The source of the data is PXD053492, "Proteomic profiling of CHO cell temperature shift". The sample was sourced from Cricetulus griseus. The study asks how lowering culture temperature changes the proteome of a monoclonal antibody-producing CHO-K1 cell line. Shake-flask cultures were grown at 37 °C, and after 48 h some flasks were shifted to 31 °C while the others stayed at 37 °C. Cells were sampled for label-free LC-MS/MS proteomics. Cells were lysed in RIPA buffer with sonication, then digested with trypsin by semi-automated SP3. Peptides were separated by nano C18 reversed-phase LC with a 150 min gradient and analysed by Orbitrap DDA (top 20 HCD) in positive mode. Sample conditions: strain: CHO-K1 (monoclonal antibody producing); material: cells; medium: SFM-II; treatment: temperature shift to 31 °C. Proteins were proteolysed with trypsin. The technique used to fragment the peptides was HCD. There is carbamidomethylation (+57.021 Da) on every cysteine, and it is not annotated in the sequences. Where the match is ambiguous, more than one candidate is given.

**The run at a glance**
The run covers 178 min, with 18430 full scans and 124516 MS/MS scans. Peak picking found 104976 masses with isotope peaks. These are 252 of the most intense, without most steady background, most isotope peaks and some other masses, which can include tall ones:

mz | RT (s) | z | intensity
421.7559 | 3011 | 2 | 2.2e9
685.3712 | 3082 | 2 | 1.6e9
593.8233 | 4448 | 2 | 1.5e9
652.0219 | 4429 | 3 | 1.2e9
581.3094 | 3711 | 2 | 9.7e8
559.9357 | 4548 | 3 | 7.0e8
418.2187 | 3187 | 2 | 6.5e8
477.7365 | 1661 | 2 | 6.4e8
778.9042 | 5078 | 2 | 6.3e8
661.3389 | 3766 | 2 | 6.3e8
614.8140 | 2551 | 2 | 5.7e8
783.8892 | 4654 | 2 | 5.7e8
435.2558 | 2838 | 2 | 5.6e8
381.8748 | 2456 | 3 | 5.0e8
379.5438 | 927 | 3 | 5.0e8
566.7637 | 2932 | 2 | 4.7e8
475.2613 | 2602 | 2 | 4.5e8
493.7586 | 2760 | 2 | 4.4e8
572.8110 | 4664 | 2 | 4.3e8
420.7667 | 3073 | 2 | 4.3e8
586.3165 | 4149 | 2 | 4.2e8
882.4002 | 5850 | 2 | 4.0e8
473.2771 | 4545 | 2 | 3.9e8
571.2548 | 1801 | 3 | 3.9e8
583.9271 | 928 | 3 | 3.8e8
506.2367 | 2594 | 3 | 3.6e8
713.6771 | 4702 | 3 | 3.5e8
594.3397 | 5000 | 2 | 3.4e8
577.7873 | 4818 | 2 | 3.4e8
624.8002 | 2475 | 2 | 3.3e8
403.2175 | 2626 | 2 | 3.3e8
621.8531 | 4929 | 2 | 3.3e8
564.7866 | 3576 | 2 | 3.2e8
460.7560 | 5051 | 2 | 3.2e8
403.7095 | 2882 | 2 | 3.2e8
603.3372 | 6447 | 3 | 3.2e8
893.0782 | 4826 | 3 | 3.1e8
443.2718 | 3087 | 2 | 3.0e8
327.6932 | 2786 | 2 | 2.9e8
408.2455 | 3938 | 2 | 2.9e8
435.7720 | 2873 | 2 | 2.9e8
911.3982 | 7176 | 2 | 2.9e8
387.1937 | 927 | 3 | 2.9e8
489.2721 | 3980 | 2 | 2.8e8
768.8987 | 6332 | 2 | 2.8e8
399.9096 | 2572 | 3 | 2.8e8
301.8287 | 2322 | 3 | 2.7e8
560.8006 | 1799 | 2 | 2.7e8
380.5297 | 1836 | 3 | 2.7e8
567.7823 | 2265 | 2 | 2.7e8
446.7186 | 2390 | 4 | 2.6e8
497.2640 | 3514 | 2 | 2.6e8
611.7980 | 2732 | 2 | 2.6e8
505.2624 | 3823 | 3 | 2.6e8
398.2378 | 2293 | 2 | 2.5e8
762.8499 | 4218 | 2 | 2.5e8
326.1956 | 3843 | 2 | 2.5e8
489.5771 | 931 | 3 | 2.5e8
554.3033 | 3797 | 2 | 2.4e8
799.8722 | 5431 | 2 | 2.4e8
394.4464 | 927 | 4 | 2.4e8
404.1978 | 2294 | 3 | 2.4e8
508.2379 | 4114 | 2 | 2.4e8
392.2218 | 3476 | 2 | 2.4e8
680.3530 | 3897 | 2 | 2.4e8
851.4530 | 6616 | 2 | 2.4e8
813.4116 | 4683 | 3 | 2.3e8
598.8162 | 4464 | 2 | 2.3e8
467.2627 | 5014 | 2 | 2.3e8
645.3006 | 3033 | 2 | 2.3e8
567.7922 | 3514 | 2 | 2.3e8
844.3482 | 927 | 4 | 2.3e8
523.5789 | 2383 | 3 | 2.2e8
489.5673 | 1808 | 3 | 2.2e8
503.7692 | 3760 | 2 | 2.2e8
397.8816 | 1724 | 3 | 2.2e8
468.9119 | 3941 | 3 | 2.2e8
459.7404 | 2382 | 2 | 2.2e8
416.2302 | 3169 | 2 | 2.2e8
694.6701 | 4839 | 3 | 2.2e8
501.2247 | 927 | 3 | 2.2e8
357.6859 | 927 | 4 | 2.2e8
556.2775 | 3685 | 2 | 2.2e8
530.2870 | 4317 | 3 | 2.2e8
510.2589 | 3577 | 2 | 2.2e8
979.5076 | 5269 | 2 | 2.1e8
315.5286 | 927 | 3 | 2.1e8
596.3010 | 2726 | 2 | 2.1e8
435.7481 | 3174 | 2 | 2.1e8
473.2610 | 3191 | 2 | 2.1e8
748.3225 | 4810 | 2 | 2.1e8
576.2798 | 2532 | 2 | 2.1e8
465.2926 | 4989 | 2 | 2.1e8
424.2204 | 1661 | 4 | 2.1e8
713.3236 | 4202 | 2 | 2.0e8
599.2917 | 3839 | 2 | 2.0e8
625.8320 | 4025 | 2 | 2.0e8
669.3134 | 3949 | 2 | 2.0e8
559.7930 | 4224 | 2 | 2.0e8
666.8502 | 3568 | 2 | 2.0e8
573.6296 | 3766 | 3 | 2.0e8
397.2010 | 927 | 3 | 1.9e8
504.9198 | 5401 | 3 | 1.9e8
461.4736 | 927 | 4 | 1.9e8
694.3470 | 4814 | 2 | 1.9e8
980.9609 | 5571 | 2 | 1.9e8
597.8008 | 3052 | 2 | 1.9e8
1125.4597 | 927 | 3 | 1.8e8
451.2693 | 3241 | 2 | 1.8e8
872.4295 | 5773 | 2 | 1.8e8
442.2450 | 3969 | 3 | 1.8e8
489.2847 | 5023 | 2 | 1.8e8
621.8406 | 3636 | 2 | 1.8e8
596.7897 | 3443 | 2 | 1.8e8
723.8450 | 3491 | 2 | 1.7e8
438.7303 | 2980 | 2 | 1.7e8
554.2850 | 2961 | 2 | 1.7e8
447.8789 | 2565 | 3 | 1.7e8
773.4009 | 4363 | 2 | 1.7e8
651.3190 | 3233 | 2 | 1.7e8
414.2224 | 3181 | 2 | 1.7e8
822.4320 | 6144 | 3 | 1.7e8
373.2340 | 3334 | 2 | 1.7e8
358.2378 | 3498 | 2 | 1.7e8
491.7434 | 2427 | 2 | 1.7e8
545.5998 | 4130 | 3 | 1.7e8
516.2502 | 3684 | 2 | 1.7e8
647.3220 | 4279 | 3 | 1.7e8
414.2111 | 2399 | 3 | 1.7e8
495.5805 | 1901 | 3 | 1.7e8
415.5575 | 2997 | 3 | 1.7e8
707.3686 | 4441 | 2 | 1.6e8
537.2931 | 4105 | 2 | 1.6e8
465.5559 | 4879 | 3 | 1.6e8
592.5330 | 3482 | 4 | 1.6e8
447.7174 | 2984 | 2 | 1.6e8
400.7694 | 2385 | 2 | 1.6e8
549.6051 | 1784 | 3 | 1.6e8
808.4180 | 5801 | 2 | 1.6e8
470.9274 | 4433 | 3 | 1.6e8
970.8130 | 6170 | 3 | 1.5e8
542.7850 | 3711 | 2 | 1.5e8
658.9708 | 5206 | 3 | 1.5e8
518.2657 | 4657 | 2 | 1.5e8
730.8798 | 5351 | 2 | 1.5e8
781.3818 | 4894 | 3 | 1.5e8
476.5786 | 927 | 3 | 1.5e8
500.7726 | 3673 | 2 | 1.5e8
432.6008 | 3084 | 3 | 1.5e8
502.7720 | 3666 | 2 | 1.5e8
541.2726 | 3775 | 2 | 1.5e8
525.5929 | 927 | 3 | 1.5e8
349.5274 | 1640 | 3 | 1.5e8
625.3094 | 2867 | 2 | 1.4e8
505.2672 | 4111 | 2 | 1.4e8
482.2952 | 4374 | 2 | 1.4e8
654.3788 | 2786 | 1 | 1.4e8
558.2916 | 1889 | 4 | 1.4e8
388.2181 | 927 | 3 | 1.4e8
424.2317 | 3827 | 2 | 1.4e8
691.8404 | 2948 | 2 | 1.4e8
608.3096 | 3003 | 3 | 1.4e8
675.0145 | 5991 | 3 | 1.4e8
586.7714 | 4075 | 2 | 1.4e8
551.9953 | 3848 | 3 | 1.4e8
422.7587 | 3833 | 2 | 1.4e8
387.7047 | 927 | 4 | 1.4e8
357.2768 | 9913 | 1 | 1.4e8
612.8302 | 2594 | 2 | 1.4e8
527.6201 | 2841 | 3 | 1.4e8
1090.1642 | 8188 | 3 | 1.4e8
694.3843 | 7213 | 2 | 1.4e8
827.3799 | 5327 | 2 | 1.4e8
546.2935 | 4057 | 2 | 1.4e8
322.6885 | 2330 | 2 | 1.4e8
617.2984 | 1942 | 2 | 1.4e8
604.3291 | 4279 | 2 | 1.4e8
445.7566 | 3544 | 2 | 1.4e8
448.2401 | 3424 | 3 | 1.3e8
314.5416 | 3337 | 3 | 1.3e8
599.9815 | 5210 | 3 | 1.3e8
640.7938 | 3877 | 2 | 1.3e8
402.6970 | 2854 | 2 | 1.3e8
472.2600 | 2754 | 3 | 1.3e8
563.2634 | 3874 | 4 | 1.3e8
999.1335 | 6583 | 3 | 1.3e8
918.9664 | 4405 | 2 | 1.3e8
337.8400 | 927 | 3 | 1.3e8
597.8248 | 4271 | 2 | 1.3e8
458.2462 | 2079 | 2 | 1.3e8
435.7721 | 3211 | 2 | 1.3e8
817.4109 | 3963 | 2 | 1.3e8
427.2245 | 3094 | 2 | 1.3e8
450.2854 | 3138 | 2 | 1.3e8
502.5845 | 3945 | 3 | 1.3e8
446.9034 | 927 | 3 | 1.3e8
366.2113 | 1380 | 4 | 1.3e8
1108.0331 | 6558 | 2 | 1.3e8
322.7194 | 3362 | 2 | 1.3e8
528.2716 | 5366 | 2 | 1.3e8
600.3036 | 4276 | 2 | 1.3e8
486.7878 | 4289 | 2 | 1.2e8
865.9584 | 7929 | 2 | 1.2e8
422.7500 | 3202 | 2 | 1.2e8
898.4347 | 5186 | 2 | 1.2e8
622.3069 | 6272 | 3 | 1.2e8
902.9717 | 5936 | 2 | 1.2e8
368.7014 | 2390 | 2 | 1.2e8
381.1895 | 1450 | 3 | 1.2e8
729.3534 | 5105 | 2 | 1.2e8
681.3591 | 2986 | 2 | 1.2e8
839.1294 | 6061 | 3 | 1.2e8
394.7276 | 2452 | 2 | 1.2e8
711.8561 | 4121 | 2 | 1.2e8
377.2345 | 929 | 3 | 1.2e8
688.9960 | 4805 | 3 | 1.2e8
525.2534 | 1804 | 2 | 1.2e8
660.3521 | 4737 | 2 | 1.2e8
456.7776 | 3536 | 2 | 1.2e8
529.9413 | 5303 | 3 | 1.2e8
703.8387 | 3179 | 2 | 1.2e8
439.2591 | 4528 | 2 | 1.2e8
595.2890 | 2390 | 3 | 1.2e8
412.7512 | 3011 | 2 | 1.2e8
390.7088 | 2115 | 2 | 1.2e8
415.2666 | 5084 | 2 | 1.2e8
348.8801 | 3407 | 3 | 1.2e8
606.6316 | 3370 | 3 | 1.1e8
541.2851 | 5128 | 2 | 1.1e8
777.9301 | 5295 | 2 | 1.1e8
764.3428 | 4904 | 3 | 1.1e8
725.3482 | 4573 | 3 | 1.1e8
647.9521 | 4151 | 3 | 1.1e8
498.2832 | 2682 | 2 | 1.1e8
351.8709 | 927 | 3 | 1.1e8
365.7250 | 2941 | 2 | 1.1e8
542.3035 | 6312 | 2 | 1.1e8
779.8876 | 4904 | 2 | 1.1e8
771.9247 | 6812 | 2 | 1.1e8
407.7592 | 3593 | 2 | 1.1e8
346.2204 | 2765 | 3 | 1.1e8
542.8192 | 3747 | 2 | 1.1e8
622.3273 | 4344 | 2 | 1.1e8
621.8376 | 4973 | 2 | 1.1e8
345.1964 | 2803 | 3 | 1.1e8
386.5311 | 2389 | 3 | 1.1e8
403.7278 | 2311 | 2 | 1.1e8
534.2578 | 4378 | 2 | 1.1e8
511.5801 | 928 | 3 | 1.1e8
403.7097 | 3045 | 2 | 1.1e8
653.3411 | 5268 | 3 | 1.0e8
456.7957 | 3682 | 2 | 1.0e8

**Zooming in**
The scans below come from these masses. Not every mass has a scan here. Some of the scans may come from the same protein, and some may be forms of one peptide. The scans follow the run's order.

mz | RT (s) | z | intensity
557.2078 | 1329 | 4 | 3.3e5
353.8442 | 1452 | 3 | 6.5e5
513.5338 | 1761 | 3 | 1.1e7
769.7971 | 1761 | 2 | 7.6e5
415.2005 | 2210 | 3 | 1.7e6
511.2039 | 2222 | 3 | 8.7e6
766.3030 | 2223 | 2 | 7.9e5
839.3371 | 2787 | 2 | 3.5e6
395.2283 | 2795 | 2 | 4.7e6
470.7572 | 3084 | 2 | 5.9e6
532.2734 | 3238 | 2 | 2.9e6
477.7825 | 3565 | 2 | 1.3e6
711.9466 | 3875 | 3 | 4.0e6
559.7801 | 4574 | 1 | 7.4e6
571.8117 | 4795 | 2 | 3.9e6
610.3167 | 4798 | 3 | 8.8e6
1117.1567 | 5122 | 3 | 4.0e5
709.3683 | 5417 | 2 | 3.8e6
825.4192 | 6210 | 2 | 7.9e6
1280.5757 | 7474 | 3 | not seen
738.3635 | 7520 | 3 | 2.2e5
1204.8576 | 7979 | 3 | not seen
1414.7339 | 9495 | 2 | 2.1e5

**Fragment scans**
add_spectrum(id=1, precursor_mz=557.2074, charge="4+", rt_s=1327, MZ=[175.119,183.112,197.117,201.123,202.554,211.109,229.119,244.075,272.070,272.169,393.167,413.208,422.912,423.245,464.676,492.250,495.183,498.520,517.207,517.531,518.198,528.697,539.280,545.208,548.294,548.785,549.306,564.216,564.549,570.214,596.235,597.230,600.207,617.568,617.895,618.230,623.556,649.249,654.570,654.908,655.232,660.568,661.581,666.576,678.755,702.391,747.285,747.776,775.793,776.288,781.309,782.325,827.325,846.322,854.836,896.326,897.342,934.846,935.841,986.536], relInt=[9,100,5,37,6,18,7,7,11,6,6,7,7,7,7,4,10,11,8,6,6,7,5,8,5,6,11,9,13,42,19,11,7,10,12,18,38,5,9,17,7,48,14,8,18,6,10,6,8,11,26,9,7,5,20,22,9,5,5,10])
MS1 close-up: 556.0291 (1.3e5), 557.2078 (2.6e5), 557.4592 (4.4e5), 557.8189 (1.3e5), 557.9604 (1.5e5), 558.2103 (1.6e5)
Sequence: EVECGTGHYCHDGQTCCR (confident, 99%)
Assigned peaks: [(175.119, "y_1"), (495.183, "y_3"), (596.235, "y_4"), (781.309, "y_6"), (896.326, "y_7"), (678.755, "y_10^2"), (747.285, "y_11^2"), (498.520, "y_11^3"), (775.793, "y_12^2"), (517.531, "y_12^3"), (854.836, "y_14^2"), (570.214, "y_14^3"), (934.846, "y_15^2"), (623.556, "y_15^3"), (666.576, "y_16^3"), (229.119, "b_2"), (518.198, "b_4"), (517.207, "b_9^2"), (597.230, "b_10^2"), (846.322, "y_14-NH3^2"), (211.109, "b_2-H2O"), (201.123, "a_2")]

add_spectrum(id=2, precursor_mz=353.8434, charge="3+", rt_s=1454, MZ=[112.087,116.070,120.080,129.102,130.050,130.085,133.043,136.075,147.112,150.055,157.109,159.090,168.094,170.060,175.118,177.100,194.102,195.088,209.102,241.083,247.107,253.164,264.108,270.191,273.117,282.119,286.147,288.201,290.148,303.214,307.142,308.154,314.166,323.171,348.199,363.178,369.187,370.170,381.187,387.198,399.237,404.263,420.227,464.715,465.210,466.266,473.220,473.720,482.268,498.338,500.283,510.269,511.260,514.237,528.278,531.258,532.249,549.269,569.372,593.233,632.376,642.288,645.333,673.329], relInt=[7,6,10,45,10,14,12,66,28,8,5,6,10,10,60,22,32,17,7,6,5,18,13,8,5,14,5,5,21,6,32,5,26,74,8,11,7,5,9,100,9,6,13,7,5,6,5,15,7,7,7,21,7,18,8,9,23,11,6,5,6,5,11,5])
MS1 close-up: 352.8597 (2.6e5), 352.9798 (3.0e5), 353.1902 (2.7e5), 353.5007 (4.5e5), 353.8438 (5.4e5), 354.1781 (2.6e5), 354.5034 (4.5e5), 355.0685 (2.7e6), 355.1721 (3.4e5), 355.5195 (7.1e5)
Sequence: RLEEENNR (probable, 95%)
Assigned peaks: [(175.118, "y_1"), (532.249, "y_4"), (270.191, "b_2"), (399.237, "b_3"), (528.278, "b_4"), (157.109, "y_1-H2O"), (514.237, "y_4-H2O"), (253.164, "b_2-NH3"), (510.269, "b_4-H2O"), (511.260, "b_4-NH3"), (500.283, "a_4"), (112.087, "R-NH3 immonium")]

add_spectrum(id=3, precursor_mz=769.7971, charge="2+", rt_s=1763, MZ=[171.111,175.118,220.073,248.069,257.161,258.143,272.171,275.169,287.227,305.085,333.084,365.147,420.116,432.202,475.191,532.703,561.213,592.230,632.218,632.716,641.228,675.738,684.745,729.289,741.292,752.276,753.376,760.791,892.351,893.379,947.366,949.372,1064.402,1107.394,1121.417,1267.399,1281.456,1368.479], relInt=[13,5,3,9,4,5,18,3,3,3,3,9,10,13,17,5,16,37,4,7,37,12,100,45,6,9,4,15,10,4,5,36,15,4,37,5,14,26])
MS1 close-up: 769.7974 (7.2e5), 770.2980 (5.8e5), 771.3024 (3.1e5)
Sequence: GISCGDGYHCCPR (confident, 99%)
Assigned peaks: [(175.118, "y_1"), (272.171, "y_2"), (432.202, "y_3"), (592.230, "y_4"), (729.289, "y_5"), (892.351, "y_6"), (949.372, "y_7"), (1064.402, "y_8"), (532.703, "y_8^2"), (1121.417, "y_9"), (561.213, "y_9^2"), (1281.456, "y_10"), (641.228, "y_10^2"), (1368.479, "y_11"), (684.745, "y_11^2"), (741.292, "y_12^2"), (171.111, "b_2"), (258.143, "b_3"), (475.191, "b_5"), (947.366, "b_9"), (1107.394, "b_10"), (632.218, "y_10-H2O^2"), (632.716, "y_10-NH3^2"), (675.738, "y_11-H2O^2"), (760.791, "p-H2O^2"), (220.073, "int. SC-CO"), (248.069, "int. SC"), (333.084, "int. CGD"), (420.116, "int. SCGD")]

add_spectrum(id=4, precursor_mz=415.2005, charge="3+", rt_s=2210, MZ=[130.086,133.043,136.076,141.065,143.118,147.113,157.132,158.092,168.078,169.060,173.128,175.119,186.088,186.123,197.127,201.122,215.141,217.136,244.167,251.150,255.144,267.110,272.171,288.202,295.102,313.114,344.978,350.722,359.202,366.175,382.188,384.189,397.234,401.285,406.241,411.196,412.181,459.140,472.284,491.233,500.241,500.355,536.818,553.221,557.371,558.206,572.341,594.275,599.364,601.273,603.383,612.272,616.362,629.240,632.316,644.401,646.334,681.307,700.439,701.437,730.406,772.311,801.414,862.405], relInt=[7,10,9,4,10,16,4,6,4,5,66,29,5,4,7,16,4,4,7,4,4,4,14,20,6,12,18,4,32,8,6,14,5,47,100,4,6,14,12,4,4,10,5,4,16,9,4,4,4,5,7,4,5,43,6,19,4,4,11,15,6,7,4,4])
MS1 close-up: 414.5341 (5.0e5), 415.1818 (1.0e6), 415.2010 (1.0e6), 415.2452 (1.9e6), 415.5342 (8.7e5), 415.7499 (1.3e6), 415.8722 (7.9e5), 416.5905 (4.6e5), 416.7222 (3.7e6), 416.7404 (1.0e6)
Sequence: MIHTECISPR (confident, 99%)
Assigned peaks: [(175.119, "y_1"), (272.171, "y_2"), (359.202, "y_3"), (472.284, "y_4"), (632.316, "y_5"), (862.405, "y_7"), (500.241, "y_8^2"), (382.188, "b_3"), (612.272, "b_5"), (772.311, "b_6"), (158.092, "y_1-NH3"), (255.144, "y_2-NH3"), (491.233, "y_8-H2O^2"), (594.275, "b_5-H2O"), (217.136, "a_2"), (133.043, "C(cam) immonium")]

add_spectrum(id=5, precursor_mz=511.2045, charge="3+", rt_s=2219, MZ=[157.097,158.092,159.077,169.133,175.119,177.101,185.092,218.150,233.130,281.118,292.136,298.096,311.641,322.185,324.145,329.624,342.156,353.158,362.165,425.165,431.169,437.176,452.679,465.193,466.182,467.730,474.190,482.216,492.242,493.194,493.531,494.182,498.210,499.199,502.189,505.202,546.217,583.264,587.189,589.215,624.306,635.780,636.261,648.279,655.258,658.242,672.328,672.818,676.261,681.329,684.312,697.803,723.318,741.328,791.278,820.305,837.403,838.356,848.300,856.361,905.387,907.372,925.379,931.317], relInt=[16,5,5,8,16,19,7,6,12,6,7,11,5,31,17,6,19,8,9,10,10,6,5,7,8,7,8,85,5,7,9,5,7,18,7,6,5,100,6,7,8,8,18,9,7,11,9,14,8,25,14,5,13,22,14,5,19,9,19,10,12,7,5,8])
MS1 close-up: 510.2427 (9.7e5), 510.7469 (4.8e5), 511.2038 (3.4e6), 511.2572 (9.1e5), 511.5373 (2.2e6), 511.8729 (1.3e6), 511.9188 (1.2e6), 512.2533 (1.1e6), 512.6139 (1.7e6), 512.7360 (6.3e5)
Sequence: GFHCSSDGTTCFR (confident, 99%)
Assigned peaks: [(175.119, "y_1"), (322.185, "y_2"), (482.216, "y_3"), (583.264, "y_4"), (292.136, "y_4^2"), (684.312, "y_5"), (741.328, "y_6"), (856.361, "y_7"), (342.156, "b_3"), (502.189, "b_4"), (589.215, "b_5"), (791.278, "b_7"), (848.300, "b_8"), (158.092, "y_1-NH3"), (465.193, "y_3-NH3"), (723.318, "y_6-H2O"), (362.165, "y_6-H2O^2"), (838.356, "y_7-H2O"), (925.379, "y_8-H2O"), (655.258, "y_11-H2O^2"), (324.145, "b_3-H2O"), (658.242, "b_6-H2O"), (329.624, "b_6-H2O^2"), (177.101, "a_2"), (474.190, "a_4"), (820.305, "a_8"), (505.202, "p-H2O^3"), (159.077, "int. GT"), (298.096, "int. HC")]

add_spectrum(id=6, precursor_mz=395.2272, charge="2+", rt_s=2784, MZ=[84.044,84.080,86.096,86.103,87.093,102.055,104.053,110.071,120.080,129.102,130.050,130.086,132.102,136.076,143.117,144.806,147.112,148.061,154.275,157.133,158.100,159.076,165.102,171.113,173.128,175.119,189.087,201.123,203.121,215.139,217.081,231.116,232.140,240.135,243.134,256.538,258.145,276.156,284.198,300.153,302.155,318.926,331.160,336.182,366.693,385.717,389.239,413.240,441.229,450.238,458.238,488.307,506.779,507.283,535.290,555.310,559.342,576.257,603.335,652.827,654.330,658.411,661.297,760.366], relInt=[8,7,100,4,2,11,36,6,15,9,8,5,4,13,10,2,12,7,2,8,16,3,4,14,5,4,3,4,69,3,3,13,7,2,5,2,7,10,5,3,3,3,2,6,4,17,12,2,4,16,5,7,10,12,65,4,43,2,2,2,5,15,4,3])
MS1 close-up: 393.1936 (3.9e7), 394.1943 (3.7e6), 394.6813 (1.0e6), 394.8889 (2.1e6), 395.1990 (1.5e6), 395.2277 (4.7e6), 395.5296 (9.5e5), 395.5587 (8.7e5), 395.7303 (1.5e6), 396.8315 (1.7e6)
Sequence: MVAVLEK (confident, 99%)
Assigned peaks: [(147.112, "y_1"), (276.156, "y_2"), (389.239, "y_3"), (488.307, "y_4"), (559.342, "y_5"), (658.411, "y_6"), (231.116, "b_2"), (302.155, "b_3"), (129.102, "y_1-H2O"), (130.086, "y_1-NH3"), (258.145, "y_2-H2O"), (203.121, "a_2"), (143.117, "int. VA-CO"), (171.113, "int. VA"), (215.139, "int. LE-CO"), (243.134, "int. LE"), (284.198, "int. AVL"), (413.240, "int. AVLE"), (84.044, "E-H2O immonium"), (84.080, "K-NH3 immonium"), (86.096, "L/I immonium"), (102.055, "E immonium"), (104.053, "M immonium")]

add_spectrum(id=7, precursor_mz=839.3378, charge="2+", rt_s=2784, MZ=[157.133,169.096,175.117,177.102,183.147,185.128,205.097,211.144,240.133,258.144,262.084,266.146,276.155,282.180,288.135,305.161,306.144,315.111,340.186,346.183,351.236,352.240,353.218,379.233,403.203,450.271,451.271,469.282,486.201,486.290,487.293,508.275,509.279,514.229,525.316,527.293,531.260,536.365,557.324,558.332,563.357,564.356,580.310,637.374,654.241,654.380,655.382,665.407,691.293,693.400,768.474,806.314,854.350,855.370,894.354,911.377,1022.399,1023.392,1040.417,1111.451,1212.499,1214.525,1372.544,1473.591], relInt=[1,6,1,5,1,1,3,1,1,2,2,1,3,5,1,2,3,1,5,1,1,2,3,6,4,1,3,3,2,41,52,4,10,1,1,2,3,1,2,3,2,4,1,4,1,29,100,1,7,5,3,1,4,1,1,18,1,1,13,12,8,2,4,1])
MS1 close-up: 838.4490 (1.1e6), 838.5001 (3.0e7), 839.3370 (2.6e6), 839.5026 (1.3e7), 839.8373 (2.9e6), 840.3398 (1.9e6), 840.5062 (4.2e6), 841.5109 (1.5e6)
Sequence: GFTCTAEGYCQGGNR (confident, 99%)
Assigned peaks: [(175.117, "y_1"), (346.183, "y_3"), (403.203, "y_4"), (531.260, "y_5"), (691.293, "y_6"), (854.350, "y_7"), (911.377, "y_8"), (1040.417, "y_9"), (1111.451, "y_10"), (1212.499, "y_11"), (1372.544, "y_12"), (1473.591, "y_13"), (205.097, "b_2"), (306.144, "b_3"), (514.229, "y_5-NH3"), (894.354, "y_8-NH3"), (1022.399, "y_9-H2O"), (1023.392, "y_9-NH3"), (288.135, "b_3-H2O"), (806.314, "b_8-H2O"), (177.102, "a_2")]

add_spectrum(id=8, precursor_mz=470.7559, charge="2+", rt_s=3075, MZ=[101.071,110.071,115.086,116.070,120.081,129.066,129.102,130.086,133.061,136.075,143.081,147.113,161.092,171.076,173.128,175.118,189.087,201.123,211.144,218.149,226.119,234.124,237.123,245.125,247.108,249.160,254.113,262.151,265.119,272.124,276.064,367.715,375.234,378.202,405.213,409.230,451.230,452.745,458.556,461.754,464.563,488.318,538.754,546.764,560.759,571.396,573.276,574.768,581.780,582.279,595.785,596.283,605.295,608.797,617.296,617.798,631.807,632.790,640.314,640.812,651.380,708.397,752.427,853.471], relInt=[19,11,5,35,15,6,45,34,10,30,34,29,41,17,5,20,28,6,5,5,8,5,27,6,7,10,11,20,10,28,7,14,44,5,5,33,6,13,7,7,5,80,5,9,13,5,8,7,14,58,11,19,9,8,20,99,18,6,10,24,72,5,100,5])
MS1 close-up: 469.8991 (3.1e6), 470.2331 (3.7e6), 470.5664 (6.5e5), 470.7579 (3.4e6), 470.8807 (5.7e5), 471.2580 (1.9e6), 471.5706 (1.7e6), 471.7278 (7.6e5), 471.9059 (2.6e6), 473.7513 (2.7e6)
Sequence: STTYLLSR (confident, 99%)
Assigned peaks: [(175.118, "y_1"), (262.151, "y_2"), (375.234, "y_3"), (488.318, "y_4"), (651.380, "y_5"), (752.427, "y_6"), (853.471, "y_7"), (189.087, "b_2"), (245.125, "y_2-NH3"), (367.715, "y_6-H2O^2"), (171.076, "b_2-H2O"), (272.124, "b_3-H2O"), (161.092, "a_2"), (461.754, "p-H2O^2"), (378.202, "int. TYL"), (136.075, "Y immonium")]

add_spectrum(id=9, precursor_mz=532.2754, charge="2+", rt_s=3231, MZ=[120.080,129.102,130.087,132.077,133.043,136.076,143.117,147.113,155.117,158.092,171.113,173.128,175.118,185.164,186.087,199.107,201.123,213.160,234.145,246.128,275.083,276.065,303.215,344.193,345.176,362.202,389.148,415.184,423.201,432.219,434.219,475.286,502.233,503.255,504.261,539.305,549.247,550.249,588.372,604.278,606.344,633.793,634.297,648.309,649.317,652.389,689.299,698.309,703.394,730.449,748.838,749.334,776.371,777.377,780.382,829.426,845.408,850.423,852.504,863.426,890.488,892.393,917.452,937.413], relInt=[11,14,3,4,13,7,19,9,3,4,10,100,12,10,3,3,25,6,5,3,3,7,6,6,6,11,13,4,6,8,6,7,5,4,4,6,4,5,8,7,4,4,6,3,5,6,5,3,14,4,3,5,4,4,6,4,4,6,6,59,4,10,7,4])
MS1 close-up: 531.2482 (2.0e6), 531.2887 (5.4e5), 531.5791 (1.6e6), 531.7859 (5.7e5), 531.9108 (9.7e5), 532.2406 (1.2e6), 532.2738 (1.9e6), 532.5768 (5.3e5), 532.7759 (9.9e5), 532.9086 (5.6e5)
Sequence: TVCDLIQSK (confident, 99%)
Assigned peaks: [(147.113, "y_1"), (234.145, "y_2"), (362.202, "y_3"), (475.286, "y_4"), (588.372, "y_5"), (703.394, "y_6"), (863.426, "y_7"), (432.219, "y_7^2"), (201.123, "b_2"), (917.452, "b_8"), (129.102, "y_1-H2O"), (130.087, "y_1-NH3"), (344.193, "y_3-H2O"), (345.176, "y_3-NH3"), (845.408, "y_7-H2O"), (173.128, "a_2"), (276.065, "int. CD"), (389.148, "int. CDL"), (502.233, "int. CDLI"), (133.043, "C(cam) immonium")]

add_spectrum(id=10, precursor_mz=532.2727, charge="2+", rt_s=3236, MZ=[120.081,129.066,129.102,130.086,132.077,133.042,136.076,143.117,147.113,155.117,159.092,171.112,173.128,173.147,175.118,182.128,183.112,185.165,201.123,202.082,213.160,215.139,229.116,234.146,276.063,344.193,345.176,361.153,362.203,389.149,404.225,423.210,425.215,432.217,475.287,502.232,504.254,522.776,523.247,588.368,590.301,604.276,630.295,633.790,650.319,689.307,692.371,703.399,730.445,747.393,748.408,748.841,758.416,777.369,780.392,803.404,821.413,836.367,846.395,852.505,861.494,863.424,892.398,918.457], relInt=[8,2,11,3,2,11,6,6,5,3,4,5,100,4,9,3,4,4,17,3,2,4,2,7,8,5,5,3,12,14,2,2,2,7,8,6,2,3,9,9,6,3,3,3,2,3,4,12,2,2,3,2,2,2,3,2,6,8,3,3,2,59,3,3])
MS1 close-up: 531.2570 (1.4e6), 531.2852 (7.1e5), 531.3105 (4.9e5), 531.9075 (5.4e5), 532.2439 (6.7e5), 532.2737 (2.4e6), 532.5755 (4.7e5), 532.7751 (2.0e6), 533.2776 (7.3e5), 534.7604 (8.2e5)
The same precursor as scan 9 and at about the same time. Recurring here: scan 9's y_1, y_2, y_3, y_4, y_5, y_6, y_7 and y_7^2.
Sequence: TVCDLIQSK (confident, 99%)
Assigned peaks: [(147.113, "y_1"), (234.146, "y_2"), (362.203, "y_3"), (475.287, "y_4"), (588.368, "y_5"), (703.399, "y_6"), (863.424, "y_7"), (432.217, "y_7^2"), (201.123, "b_2"), (361.153, "b_3"), (129.102, "y_1-H2O"), (130.086, "y_1-NH3"), (344.193, "y_3-H2O"), (345.176, "y_3-NH3"), (846.395, "y_7-NH3"), (423.210, "y_7-H2O^2"), (183.112, "b_2-H2O"), (173.128, "a_2"), (229.116, "int. DL"), (276.063, "int. CD"), (389.149, "int. CDL"), (502.232, "int. CDLI"), (133.042, "C(cam) immonium")]

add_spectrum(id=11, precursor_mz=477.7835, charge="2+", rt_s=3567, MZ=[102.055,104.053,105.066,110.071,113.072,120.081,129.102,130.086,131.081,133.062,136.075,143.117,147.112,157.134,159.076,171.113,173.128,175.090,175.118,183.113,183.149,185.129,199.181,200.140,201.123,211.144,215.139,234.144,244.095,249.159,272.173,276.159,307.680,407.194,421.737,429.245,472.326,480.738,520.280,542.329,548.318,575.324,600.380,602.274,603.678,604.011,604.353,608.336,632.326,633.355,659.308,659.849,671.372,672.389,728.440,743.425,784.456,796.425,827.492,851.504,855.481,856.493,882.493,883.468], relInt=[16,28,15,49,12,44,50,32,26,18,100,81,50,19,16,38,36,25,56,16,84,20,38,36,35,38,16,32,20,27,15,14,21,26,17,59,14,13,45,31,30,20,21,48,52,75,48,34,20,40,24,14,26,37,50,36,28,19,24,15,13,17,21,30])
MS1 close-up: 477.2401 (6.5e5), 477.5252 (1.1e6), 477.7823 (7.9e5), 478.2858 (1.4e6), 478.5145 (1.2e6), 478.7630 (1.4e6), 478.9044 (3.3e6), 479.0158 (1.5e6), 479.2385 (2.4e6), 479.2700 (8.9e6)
Sequence: VALELPANK (confident, 99%)
Assigned peaks: [(147.112, "y_1"), (429.245, "y_4"), (542.329, "y_5"), (671.372, "y_6"), (784.456, "y_7"), (171.113, "b_2"), (129.102, "y_1-H2O"), (130.086, "y_1-NH3"), (143.117, "a_2"), (102.055, "E immonium")]

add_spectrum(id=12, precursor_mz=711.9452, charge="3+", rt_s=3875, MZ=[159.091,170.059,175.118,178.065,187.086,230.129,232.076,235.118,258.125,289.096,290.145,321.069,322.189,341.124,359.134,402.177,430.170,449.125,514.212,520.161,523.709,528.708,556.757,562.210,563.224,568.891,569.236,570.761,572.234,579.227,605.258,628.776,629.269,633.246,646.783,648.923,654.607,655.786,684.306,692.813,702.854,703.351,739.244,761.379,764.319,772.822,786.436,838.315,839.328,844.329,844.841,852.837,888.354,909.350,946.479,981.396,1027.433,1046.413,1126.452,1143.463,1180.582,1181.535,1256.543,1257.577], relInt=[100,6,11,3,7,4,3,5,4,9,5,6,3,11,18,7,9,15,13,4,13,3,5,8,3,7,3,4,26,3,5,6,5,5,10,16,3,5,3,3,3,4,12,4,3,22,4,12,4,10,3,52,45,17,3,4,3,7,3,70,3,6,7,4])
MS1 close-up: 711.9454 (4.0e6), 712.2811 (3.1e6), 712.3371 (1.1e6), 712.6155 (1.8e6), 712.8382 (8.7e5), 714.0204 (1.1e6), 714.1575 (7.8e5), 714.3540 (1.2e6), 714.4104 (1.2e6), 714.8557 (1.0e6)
Sequence: GDWACCQLPHAVCCEDR (confident, 99%)
Assigned peaks: [(175.118, "y_1"), (290.145, "y_2"), (739.244, "y_5"), (838.315, "y_6"), (909.350, "y_7"), (1046.413, "y_8"), (523.709, "y_8^2"), (1143.463, "y_9"), (572.234, "y_9^2"), (1256.543, "y_10"), (628.776, "y_10^2"), (692.813, "y_11^2"), (772.822, "y_12^2"), (852.837, "y_13^2"), (888.354, "y_14^2"), (981.396, "y_15^2"), (359.134, "b_3"), (430.170, "b_4"), (563.224, "y_9-H2O^2"), (844.329, "y_13-NH3^2"), (341.124, "b_3-H2O"), (402.177, "a_4"), (230.129, "int. WA-CO"), (232.076, "int. AC"), (235.118, "int. PH"), (258.125, "int. WA"), (289.096, "int. CQ"), (321.069, "int. CC"), (449.125, "int. CCQ"), (520.161, "int. ACCQ"), (562.210, "int. CCQL"), (159.091, "W immonium")]

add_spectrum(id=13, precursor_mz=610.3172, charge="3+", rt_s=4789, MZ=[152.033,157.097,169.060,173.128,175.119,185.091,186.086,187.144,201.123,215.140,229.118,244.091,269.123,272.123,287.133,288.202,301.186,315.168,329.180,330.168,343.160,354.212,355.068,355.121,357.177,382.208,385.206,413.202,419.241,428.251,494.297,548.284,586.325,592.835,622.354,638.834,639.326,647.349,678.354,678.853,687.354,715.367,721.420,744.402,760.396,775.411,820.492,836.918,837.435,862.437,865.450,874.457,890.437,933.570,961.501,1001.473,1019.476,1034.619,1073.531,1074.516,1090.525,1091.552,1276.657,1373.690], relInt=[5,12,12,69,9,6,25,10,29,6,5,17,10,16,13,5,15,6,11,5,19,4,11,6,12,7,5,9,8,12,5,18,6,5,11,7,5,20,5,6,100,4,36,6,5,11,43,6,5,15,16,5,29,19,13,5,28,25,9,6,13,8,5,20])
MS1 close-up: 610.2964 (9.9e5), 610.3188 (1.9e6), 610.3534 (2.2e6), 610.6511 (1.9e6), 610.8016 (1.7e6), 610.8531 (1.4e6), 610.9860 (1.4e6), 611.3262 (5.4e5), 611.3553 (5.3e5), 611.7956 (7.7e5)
Sequence: VGDAIPSVEVFEREPGK (confident, 99%)
Assigned peaks: [(301.186, "y_3"), (586.325, "y_5"), (715.367, "y_6"), (862.437, "y_7"), (961.501, "y_8"), (1276.657, "y_11"), (638.834, "y_11^2"), (1373.690, "y_12"), (687.354, "y_12^2"), (836.918, "y_15^2"), (865.450, "y_16^2"), (157.097, "b_2"), (272.123, "b_3"), (343.160, "b_4"), (413.202, "y_4-NH3"), (1073.531, "y_9-NH3"), (678.354, "y_12-H2O^2"), (678.853, "y_12-NH3^2"), (315.168, "a_4"), (244.091, "int. GDA"), (357.177, "int. GDAI")]
Apparently also in the isolation window: SLEDQVEMLR (2+, m/z 610.30): y_1 175.119, b_2 201.123, y_2 288.202, y_3 419.241, y_4 548.284, y_5 647.349, y_6 775.411, y_7 890.437, y_8 1019.476

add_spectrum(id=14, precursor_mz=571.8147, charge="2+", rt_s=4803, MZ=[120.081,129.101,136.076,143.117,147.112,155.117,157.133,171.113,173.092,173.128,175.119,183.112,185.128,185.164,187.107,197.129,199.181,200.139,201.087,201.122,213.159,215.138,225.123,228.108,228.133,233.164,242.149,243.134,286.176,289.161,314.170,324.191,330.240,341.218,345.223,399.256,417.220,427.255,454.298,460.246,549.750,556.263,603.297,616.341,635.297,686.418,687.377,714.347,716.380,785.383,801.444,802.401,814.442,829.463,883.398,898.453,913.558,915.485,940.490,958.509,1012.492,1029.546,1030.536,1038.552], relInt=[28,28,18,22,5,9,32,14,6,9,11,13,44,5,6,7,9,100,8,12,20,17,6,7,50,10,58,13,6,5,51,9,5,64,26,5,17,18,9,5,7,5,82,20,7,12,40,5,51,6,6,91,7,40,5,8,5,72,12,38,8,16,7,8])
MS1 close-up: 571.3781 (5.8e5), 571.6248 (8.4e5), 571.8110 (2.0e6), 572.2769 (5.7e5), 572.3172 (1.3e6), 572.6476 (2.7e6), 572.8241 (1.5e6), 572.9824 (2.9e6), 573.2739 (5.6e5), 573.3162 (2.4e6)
Sequence: LAELIWQNR (confident, 99%)
Assigned peaks: [(175.119, "y_1"), (289.161, "y_2"), (417.220, "y_3"), (603.297, "y_4"), (716.380, "y_5"), (829.463, "y_6"), (958.509, "y_7"), (1029.546, "y_8"), (185.128, "b_2"), (314.170, "b_3"), (427.255, "b_4"), (940.490, "y_7-H2O"), (157.133, "a_2"), (286.176, "a_3"), (399.256, "a_4")]

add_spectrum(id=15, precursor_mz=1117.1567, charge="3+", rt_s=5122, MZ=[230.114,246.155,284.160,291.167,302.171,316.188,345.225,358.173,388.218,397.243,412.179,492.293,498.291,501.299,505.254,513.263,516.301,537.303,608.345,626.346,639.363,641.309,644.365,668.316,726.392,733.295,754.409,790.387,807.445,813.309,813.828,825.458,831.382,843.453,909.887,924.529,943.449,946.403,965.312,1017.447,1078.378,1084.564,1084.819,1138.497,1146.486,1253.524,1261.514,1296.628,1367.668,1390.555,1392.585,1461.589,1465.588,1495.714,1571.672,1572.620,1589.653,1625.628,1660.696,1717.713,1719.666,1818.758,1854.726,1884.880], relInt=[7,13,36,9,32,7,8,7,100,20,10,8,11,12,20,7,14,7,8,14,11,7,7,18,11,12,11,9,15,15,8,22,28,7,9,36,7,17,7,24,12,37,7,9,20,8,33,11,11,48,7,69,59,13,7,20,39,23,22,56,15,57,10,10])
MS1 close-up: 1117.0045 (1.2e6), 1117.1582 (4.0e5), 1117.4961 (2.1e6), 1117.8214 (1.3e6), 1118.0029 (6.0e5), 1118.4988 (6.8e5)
Sequence: AVALHFSVVCPDAQTQCPDDSTCCELPSGK (confident, 99%)
Assigned peaks: [(291.167, "y_3"), (388.218, "y_4"), (501.299, "y_5"), (790.387, "y_7"), (1138.497, "y_10"), (1253.524, "y_11"), (1465.588, "y_13"), (733.295, "y_13^2"), (1625.628, "y_14"), (813.309, "y_14^2"), (1854.726, "y_16"), (492.293, "b_5"), (639.363, "b_6"), (726.392, "b_7"), (825.458, "b_8"), (924.529, "b_9"), (1084.564, "b_10"), (1296.628, "b_12"), (1367.668, "b_13"), (1495.714, "b_14"), (1884.880, "b_17"), (807.445, "b_8-H2O"), (358.173, "int. QTQ"), (412.179, "int. PDAQ")]

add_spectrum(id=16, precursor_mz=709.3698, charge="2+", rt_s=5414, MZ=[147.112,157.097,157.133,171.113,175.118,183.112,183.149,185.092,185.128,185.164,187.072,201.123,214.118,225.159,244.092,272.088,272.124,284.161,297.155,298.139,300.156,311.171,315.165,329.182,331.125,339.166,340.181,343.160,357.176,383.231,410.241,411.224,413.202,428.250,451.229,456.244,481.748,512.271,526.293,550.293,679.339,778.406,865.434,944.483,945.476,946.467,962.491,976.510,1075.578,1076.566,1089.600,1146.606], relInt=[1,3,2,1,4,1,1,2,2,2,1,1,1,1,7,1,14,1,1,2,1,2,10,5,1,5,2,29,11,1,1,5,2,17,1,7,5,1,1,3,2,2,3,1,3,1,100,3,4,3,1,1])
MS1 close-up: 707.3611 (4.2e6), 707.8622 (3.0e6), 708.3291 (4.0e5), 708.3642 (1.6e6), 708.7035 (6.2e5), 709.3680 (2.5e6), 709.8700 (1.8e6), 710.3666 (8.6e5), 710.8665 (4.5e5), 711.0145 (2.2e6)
Against scan 13, this peptide measures about 411.20 Da lighter. Shared peaks include scan 13's b_2, b_3 and b_4. Shifted by that mass: that scan's y_5 to 175.118 (y_1 here), y_7 to 451.229 (y_3 here), y_8 to 550.293 (y_4 here), y_11 to 865.434 (y_7 here), y_12 to 962.491 (y_8 here).
Sequence: VGDAIPSVEVFER (confident, 99%)
Assigned peaks: [(175.118, "y_1"), (451.229, "y_3"), (550.293, "y_4"), (679.339, "y_5"), (778.406, "y_6"), (865.434, "y_7"), (962.491, "y_8"), (481.748, "y_8^2"), (1075.578, "y_9"), (1146.606, "y_10"), (157.097, "b_2"), (272.124, "b_3"), (343.160, "b_4"), (456.244, "b_5"), (944.483, "y_8-H2O"), (315.165, "a_4"), (428.250, "a_5"), (157.133, "int. AI-CO"), (185.092, "int. PS"), (185.128, "int. AI"), (187.072, "int. DA"), (244.092, "int. GDA"), (284.161, "int. PSV"), (300.156, "int. DAI"), (357.176, "int. GDAI"), (413.202, "int. PSVE"), (512.271, "int. PSVEV")]

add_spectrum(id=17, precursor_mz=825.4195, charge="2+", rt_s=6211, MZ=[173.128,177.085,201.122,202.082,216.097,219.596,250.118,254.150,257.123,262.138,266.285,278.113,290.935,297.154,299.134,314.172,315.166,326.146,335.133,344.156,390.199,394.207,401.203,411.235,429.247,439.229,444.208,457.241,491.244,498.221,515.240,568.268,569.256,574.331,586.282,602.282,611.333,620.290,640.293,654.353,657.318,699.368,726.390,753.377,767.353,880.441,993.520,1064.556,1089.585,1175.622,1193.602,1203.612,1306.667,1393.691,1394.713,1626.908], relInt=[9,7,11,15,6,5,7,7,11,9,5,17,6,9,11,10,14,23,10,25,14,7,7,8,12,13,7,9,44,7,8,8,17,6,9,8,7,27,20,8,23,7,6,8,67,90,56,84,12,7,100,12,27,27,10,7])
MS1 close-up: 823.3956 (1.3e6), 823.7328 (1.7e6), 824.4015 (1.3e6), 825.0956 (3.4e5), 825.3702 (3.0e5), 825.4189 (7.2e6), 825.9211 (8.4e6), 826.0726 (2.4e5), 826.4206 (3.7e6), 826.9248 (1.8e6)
Sequence: AANSLEALIFETQDK (likely, 75%)
Assigned peaks: [(262.138, "y_2"), (390.199, "y_3"), (491.244, "y_4"), (620.290, "y_5"), (767.353, "y_6"), (880.441, "y_7"), (993.520, "y_8"), (1064.556, "y_9"), (1193.602, "y_10"), (1306.667, "y_11"), (257.123, "b_3"), (344.156, "b_4"), (457.241, "b_5"), (586.282, "b_6"), (657.318, "b_7"), (602.282, "y_5-H2O"), (326.146, "b_4-H2O"), (439.229, "b_5-H2O"), (568.268, "b_6-H2O"), (569.256, "b_6-NH3"), (640.293, "b_7-NH3"), (753.377, "b_8-NH3"), (429.247, "a_5"), (173.128, "int. SL-CO"), (201.122, "int. SL"), (202.082, "int. NS"), (297.154, "int. NSL-H2O"), (314.172, "int. LEA"), (315.166, "int. NSL"), (401.203, "int. SLEA"), (444.208, "int. NSLE")]

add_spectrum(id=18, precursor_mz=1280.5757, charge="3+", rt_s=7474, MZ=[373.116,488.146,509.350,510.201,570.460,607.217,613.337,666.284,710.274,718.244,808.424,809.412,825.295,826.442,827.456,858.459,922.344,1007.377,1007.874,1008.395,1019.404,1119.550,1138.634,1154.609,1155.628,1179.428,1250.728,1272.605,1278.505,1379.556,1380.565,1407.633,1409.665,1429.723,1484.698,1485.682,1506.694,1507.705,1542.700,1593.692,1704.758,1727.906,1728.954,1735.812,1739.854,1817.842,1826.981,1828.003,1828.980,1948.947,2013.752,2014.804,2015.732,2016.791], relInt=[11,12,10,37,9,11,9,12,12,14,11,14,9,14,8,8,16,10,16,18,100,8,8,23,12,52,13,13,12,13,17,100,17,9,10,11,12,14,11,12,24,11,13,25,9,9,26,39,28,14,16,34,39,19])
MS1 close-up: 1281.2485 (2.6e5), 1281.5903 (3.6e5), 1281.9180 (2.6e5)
Sequence: VKAPLSLLDAEIFQSDVPCDDFTVCPPDNTCCR (probable, 90%)
Assigned peaks: [(710.274, "y_5"), (825.295, "y_6"), (922.344, "y_7"), (1019.404, "y_8"), (510.201, "y_8^2"), (1179.428, "y_9"), (1278.505, "y_10"), (1379.556, "y_11"), (2013.752, "y_16"), (1007.377, "y_16^2"), (509.350, "b_5"), (1250.728, "b_12"), (1727.906, "b_16"), (1826.981, "b_17"), (1272.605, "b_23-H2O^2"), (373.116, "int. PCD"), (488.146, "int. PCDD"), (1007.874, "y_16^2 isotope"), (1380.565, "y_11 isotope")]
Apparently also in the isolation window: NVNTALNVTQVPSSIEDIFNDDR (2+, m/z 1281.12): y_5 666.284, b_8 826.442, b_11 1154.609, y_12 1407.633, y_13 1506.694, y_15 1735.812

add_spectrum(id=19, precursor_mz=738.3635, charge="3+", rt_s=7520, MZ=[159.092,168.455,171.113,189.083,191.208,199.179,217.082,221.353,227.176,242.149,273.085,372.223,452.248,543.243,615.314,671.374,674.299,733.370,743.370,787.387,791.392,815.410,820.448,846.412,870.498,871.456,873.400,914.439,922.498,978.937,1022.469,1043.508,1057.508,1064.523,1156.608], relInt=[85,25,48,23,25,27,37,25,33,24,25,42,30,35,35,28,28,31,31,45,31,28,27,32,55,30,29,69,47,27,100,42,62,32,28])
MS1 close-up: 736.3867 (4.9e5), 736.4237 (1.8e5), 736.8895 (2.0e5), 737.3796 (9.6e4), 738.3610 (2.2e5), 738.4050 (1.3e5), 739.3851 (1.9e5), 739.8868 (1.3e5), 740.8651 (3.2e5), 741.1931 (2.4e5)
Sequence: DKTAEEIQQIWQQYFSAK (probable, 90%)
Assigned peaks: [(452.248, "y_4"), (615.314, "y_5"), (743.370, "y_6"), (1057.508, "y_8"), (674.299, "b_6"), (787.387, "b_7"), (1043.508, "b_9"), (791.392, "b_13-NH3^2"), (159.092, "W immonium")]

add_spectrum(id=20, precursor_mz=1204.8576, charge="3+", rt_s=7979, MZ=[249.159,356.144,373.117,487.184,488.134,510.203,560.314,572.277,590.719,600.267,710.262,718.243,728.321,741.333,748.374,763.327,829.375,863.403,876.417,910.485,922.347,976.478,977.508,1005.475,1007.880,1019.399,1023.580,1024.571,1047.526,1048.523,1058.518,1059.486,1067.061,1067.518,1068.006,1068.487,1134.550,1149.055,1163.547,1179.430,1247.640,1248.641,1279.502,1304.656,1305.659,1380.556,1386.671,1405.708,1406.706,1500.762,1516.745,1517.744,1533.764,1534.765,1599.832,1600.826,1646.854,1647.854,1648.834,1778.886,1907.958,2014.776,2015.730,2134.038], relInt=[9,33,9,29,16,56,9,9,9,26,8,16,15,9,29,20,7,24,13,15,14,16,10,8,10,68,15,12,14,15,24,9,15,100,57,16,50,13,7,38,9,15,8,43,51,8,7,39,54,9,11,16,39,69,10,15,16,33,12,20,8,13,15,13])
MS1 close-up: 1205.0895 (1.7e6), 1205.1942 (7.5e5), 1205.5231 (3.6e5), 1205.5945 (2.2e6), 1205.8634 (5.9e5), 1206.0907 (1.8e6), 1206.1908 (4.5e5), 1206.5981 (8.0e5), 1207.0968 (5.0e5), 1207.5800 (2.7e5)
Relative to scan 18, this peptide measures about 227.15 Da lighter. The peaks in common include that scan's y_5, y_7, y_8, y_8^2 and y_9. Moved by the same mass: that scan's b_16 to 1500.762 (b_14 here), b_17 to 1599.832 (b_15 here).
Sequence: APLSLLDAEIFQSDVPCDDFTVCPPDNTCCR (probable, 90%)
Assigned peaks: [(710.262, "y_5"), (922.347, "y_7"), (1019.399, "y_8"), (510.203, "y_8^2"), (1179.430, "y_9"), (910.485, "b_9"), (1500.762, "b_14"), (1599.832, "b_15"), (1600.826, "b_15 isotope")]
Apparently also in the isolation window: IYPEEMIQTGISAIDGMNSIAR (2+, m/z 1205.09): y_5 560.314, y_7 748.374, b_6 763.327, y_8 863.403, b_7 876.417, y_9 976.478, y_10 1047.526, y_11 1134.550, y_12 1247.640, y_13 1304.656, y_14 1405.708, y_15 1533.764, y_16 1646.854

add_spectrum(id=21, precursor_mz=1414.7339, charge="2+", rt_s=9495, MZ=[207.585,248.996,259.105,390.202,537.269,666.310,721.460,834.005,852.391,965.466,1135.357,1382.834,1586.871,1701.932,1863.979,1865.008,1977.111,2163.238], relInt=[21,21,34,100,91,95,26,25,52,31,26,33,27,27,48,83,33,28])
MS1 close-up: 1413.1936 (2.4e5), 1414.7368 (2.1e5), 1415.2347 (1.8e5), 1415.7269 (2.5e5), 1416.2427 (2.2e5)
Sequence: [+42.0106]-SFIFEWIYNGFSSVLQFLGLYKK (probable, 90%)
Assigned peaks: [(721.460, "y_6"), (1586.871, "y_14"), (1863.979, "y_16"), (1977.111, "y_17"), (390.202, "b_3"), (537.269, "b_4"), (666.310, "b_5"), (852.391, "b_6"), (965.466, "b_7"), (259.105, "b_2-H2O")]

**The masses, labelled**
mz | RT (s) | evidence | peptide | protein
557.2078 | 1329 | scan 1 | EVECGTGHYCHDGQTCCR | Grn
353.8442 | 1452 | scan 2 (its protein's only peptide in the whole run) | RLEEENNR | Iqce (rests on one peptide)
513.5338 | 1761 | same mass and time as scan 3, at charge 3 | GISCGDGYHCCPR | Grn
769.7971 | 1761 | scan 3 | GISCGDGYHCCPR | Grn
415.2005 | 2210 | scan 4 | MIHTECISPR | Grn
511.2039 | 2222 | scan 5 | GFHCSSDGTTCFR | Grn
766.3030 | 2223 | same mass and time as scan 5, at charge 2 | GFHCSSDGTTCFR | Grn
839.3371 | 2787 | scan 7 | GFTCTAEGYCQGGNR | Grn
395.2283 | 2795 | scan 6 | MVAVLEK | Grn
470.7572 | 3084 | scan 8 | STTYLLSR | Grn
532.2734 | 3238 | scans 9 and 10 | TVCDLIQSK | Grn
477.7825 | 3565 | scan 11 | VALELPANK | Urb1
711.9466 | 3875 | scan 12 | GDWACCQLPHAVCCEDR | Grn
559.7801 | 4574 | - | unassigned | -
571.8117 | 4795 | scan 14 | LAELIWQNR | Signal transducer and activator of transcription (G3HLW8)
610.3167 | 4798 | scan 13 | VGDAIPSVEVFEREPGK | Prdx5
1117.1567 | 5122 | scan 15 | AVALHFSVVCPDAQTQCPDDSTCCELPSGK | Grn
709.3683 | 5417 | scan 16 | VGDAIPSVEVFER | Prdx5
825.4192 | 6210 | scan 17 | AANSLEALIFETQDK (uncertain) | -
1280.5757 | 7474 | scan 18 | VKAPLSLLDAEIFQSDVPCDDFTVCPPDNTCCR | Grn
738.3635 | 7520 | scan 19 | DKTAEEIQQIWQQYFSAK | Atpaf1
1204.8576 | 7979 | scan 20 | APLSLLDAEIFQSDVPCDDFTVCPPDNTCCR | Grn
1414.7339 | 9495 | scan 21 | [+42.0106]-SFIFEWIYNGFSSVLQFLGLYKK | Sar1a

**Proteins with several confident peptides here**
- Scans 1, 3, 4, 5, 6, 7, 8, 9, 10, 12, 15, 18 and 20: 12 peptides of Progranulin (Grn, A0A8C2QF35). These scans cover residues 102-127, 185-194, 211-240, 263-271, 277-284, 362-394, 421-442, 476-492 and 530-547 of its 605 residues.
- Scans 13 and 16: 2 peptides of Peroxiredoxin-5 (Prdx5, G3I887). These scans cover residues 57-73 of its 213 residues.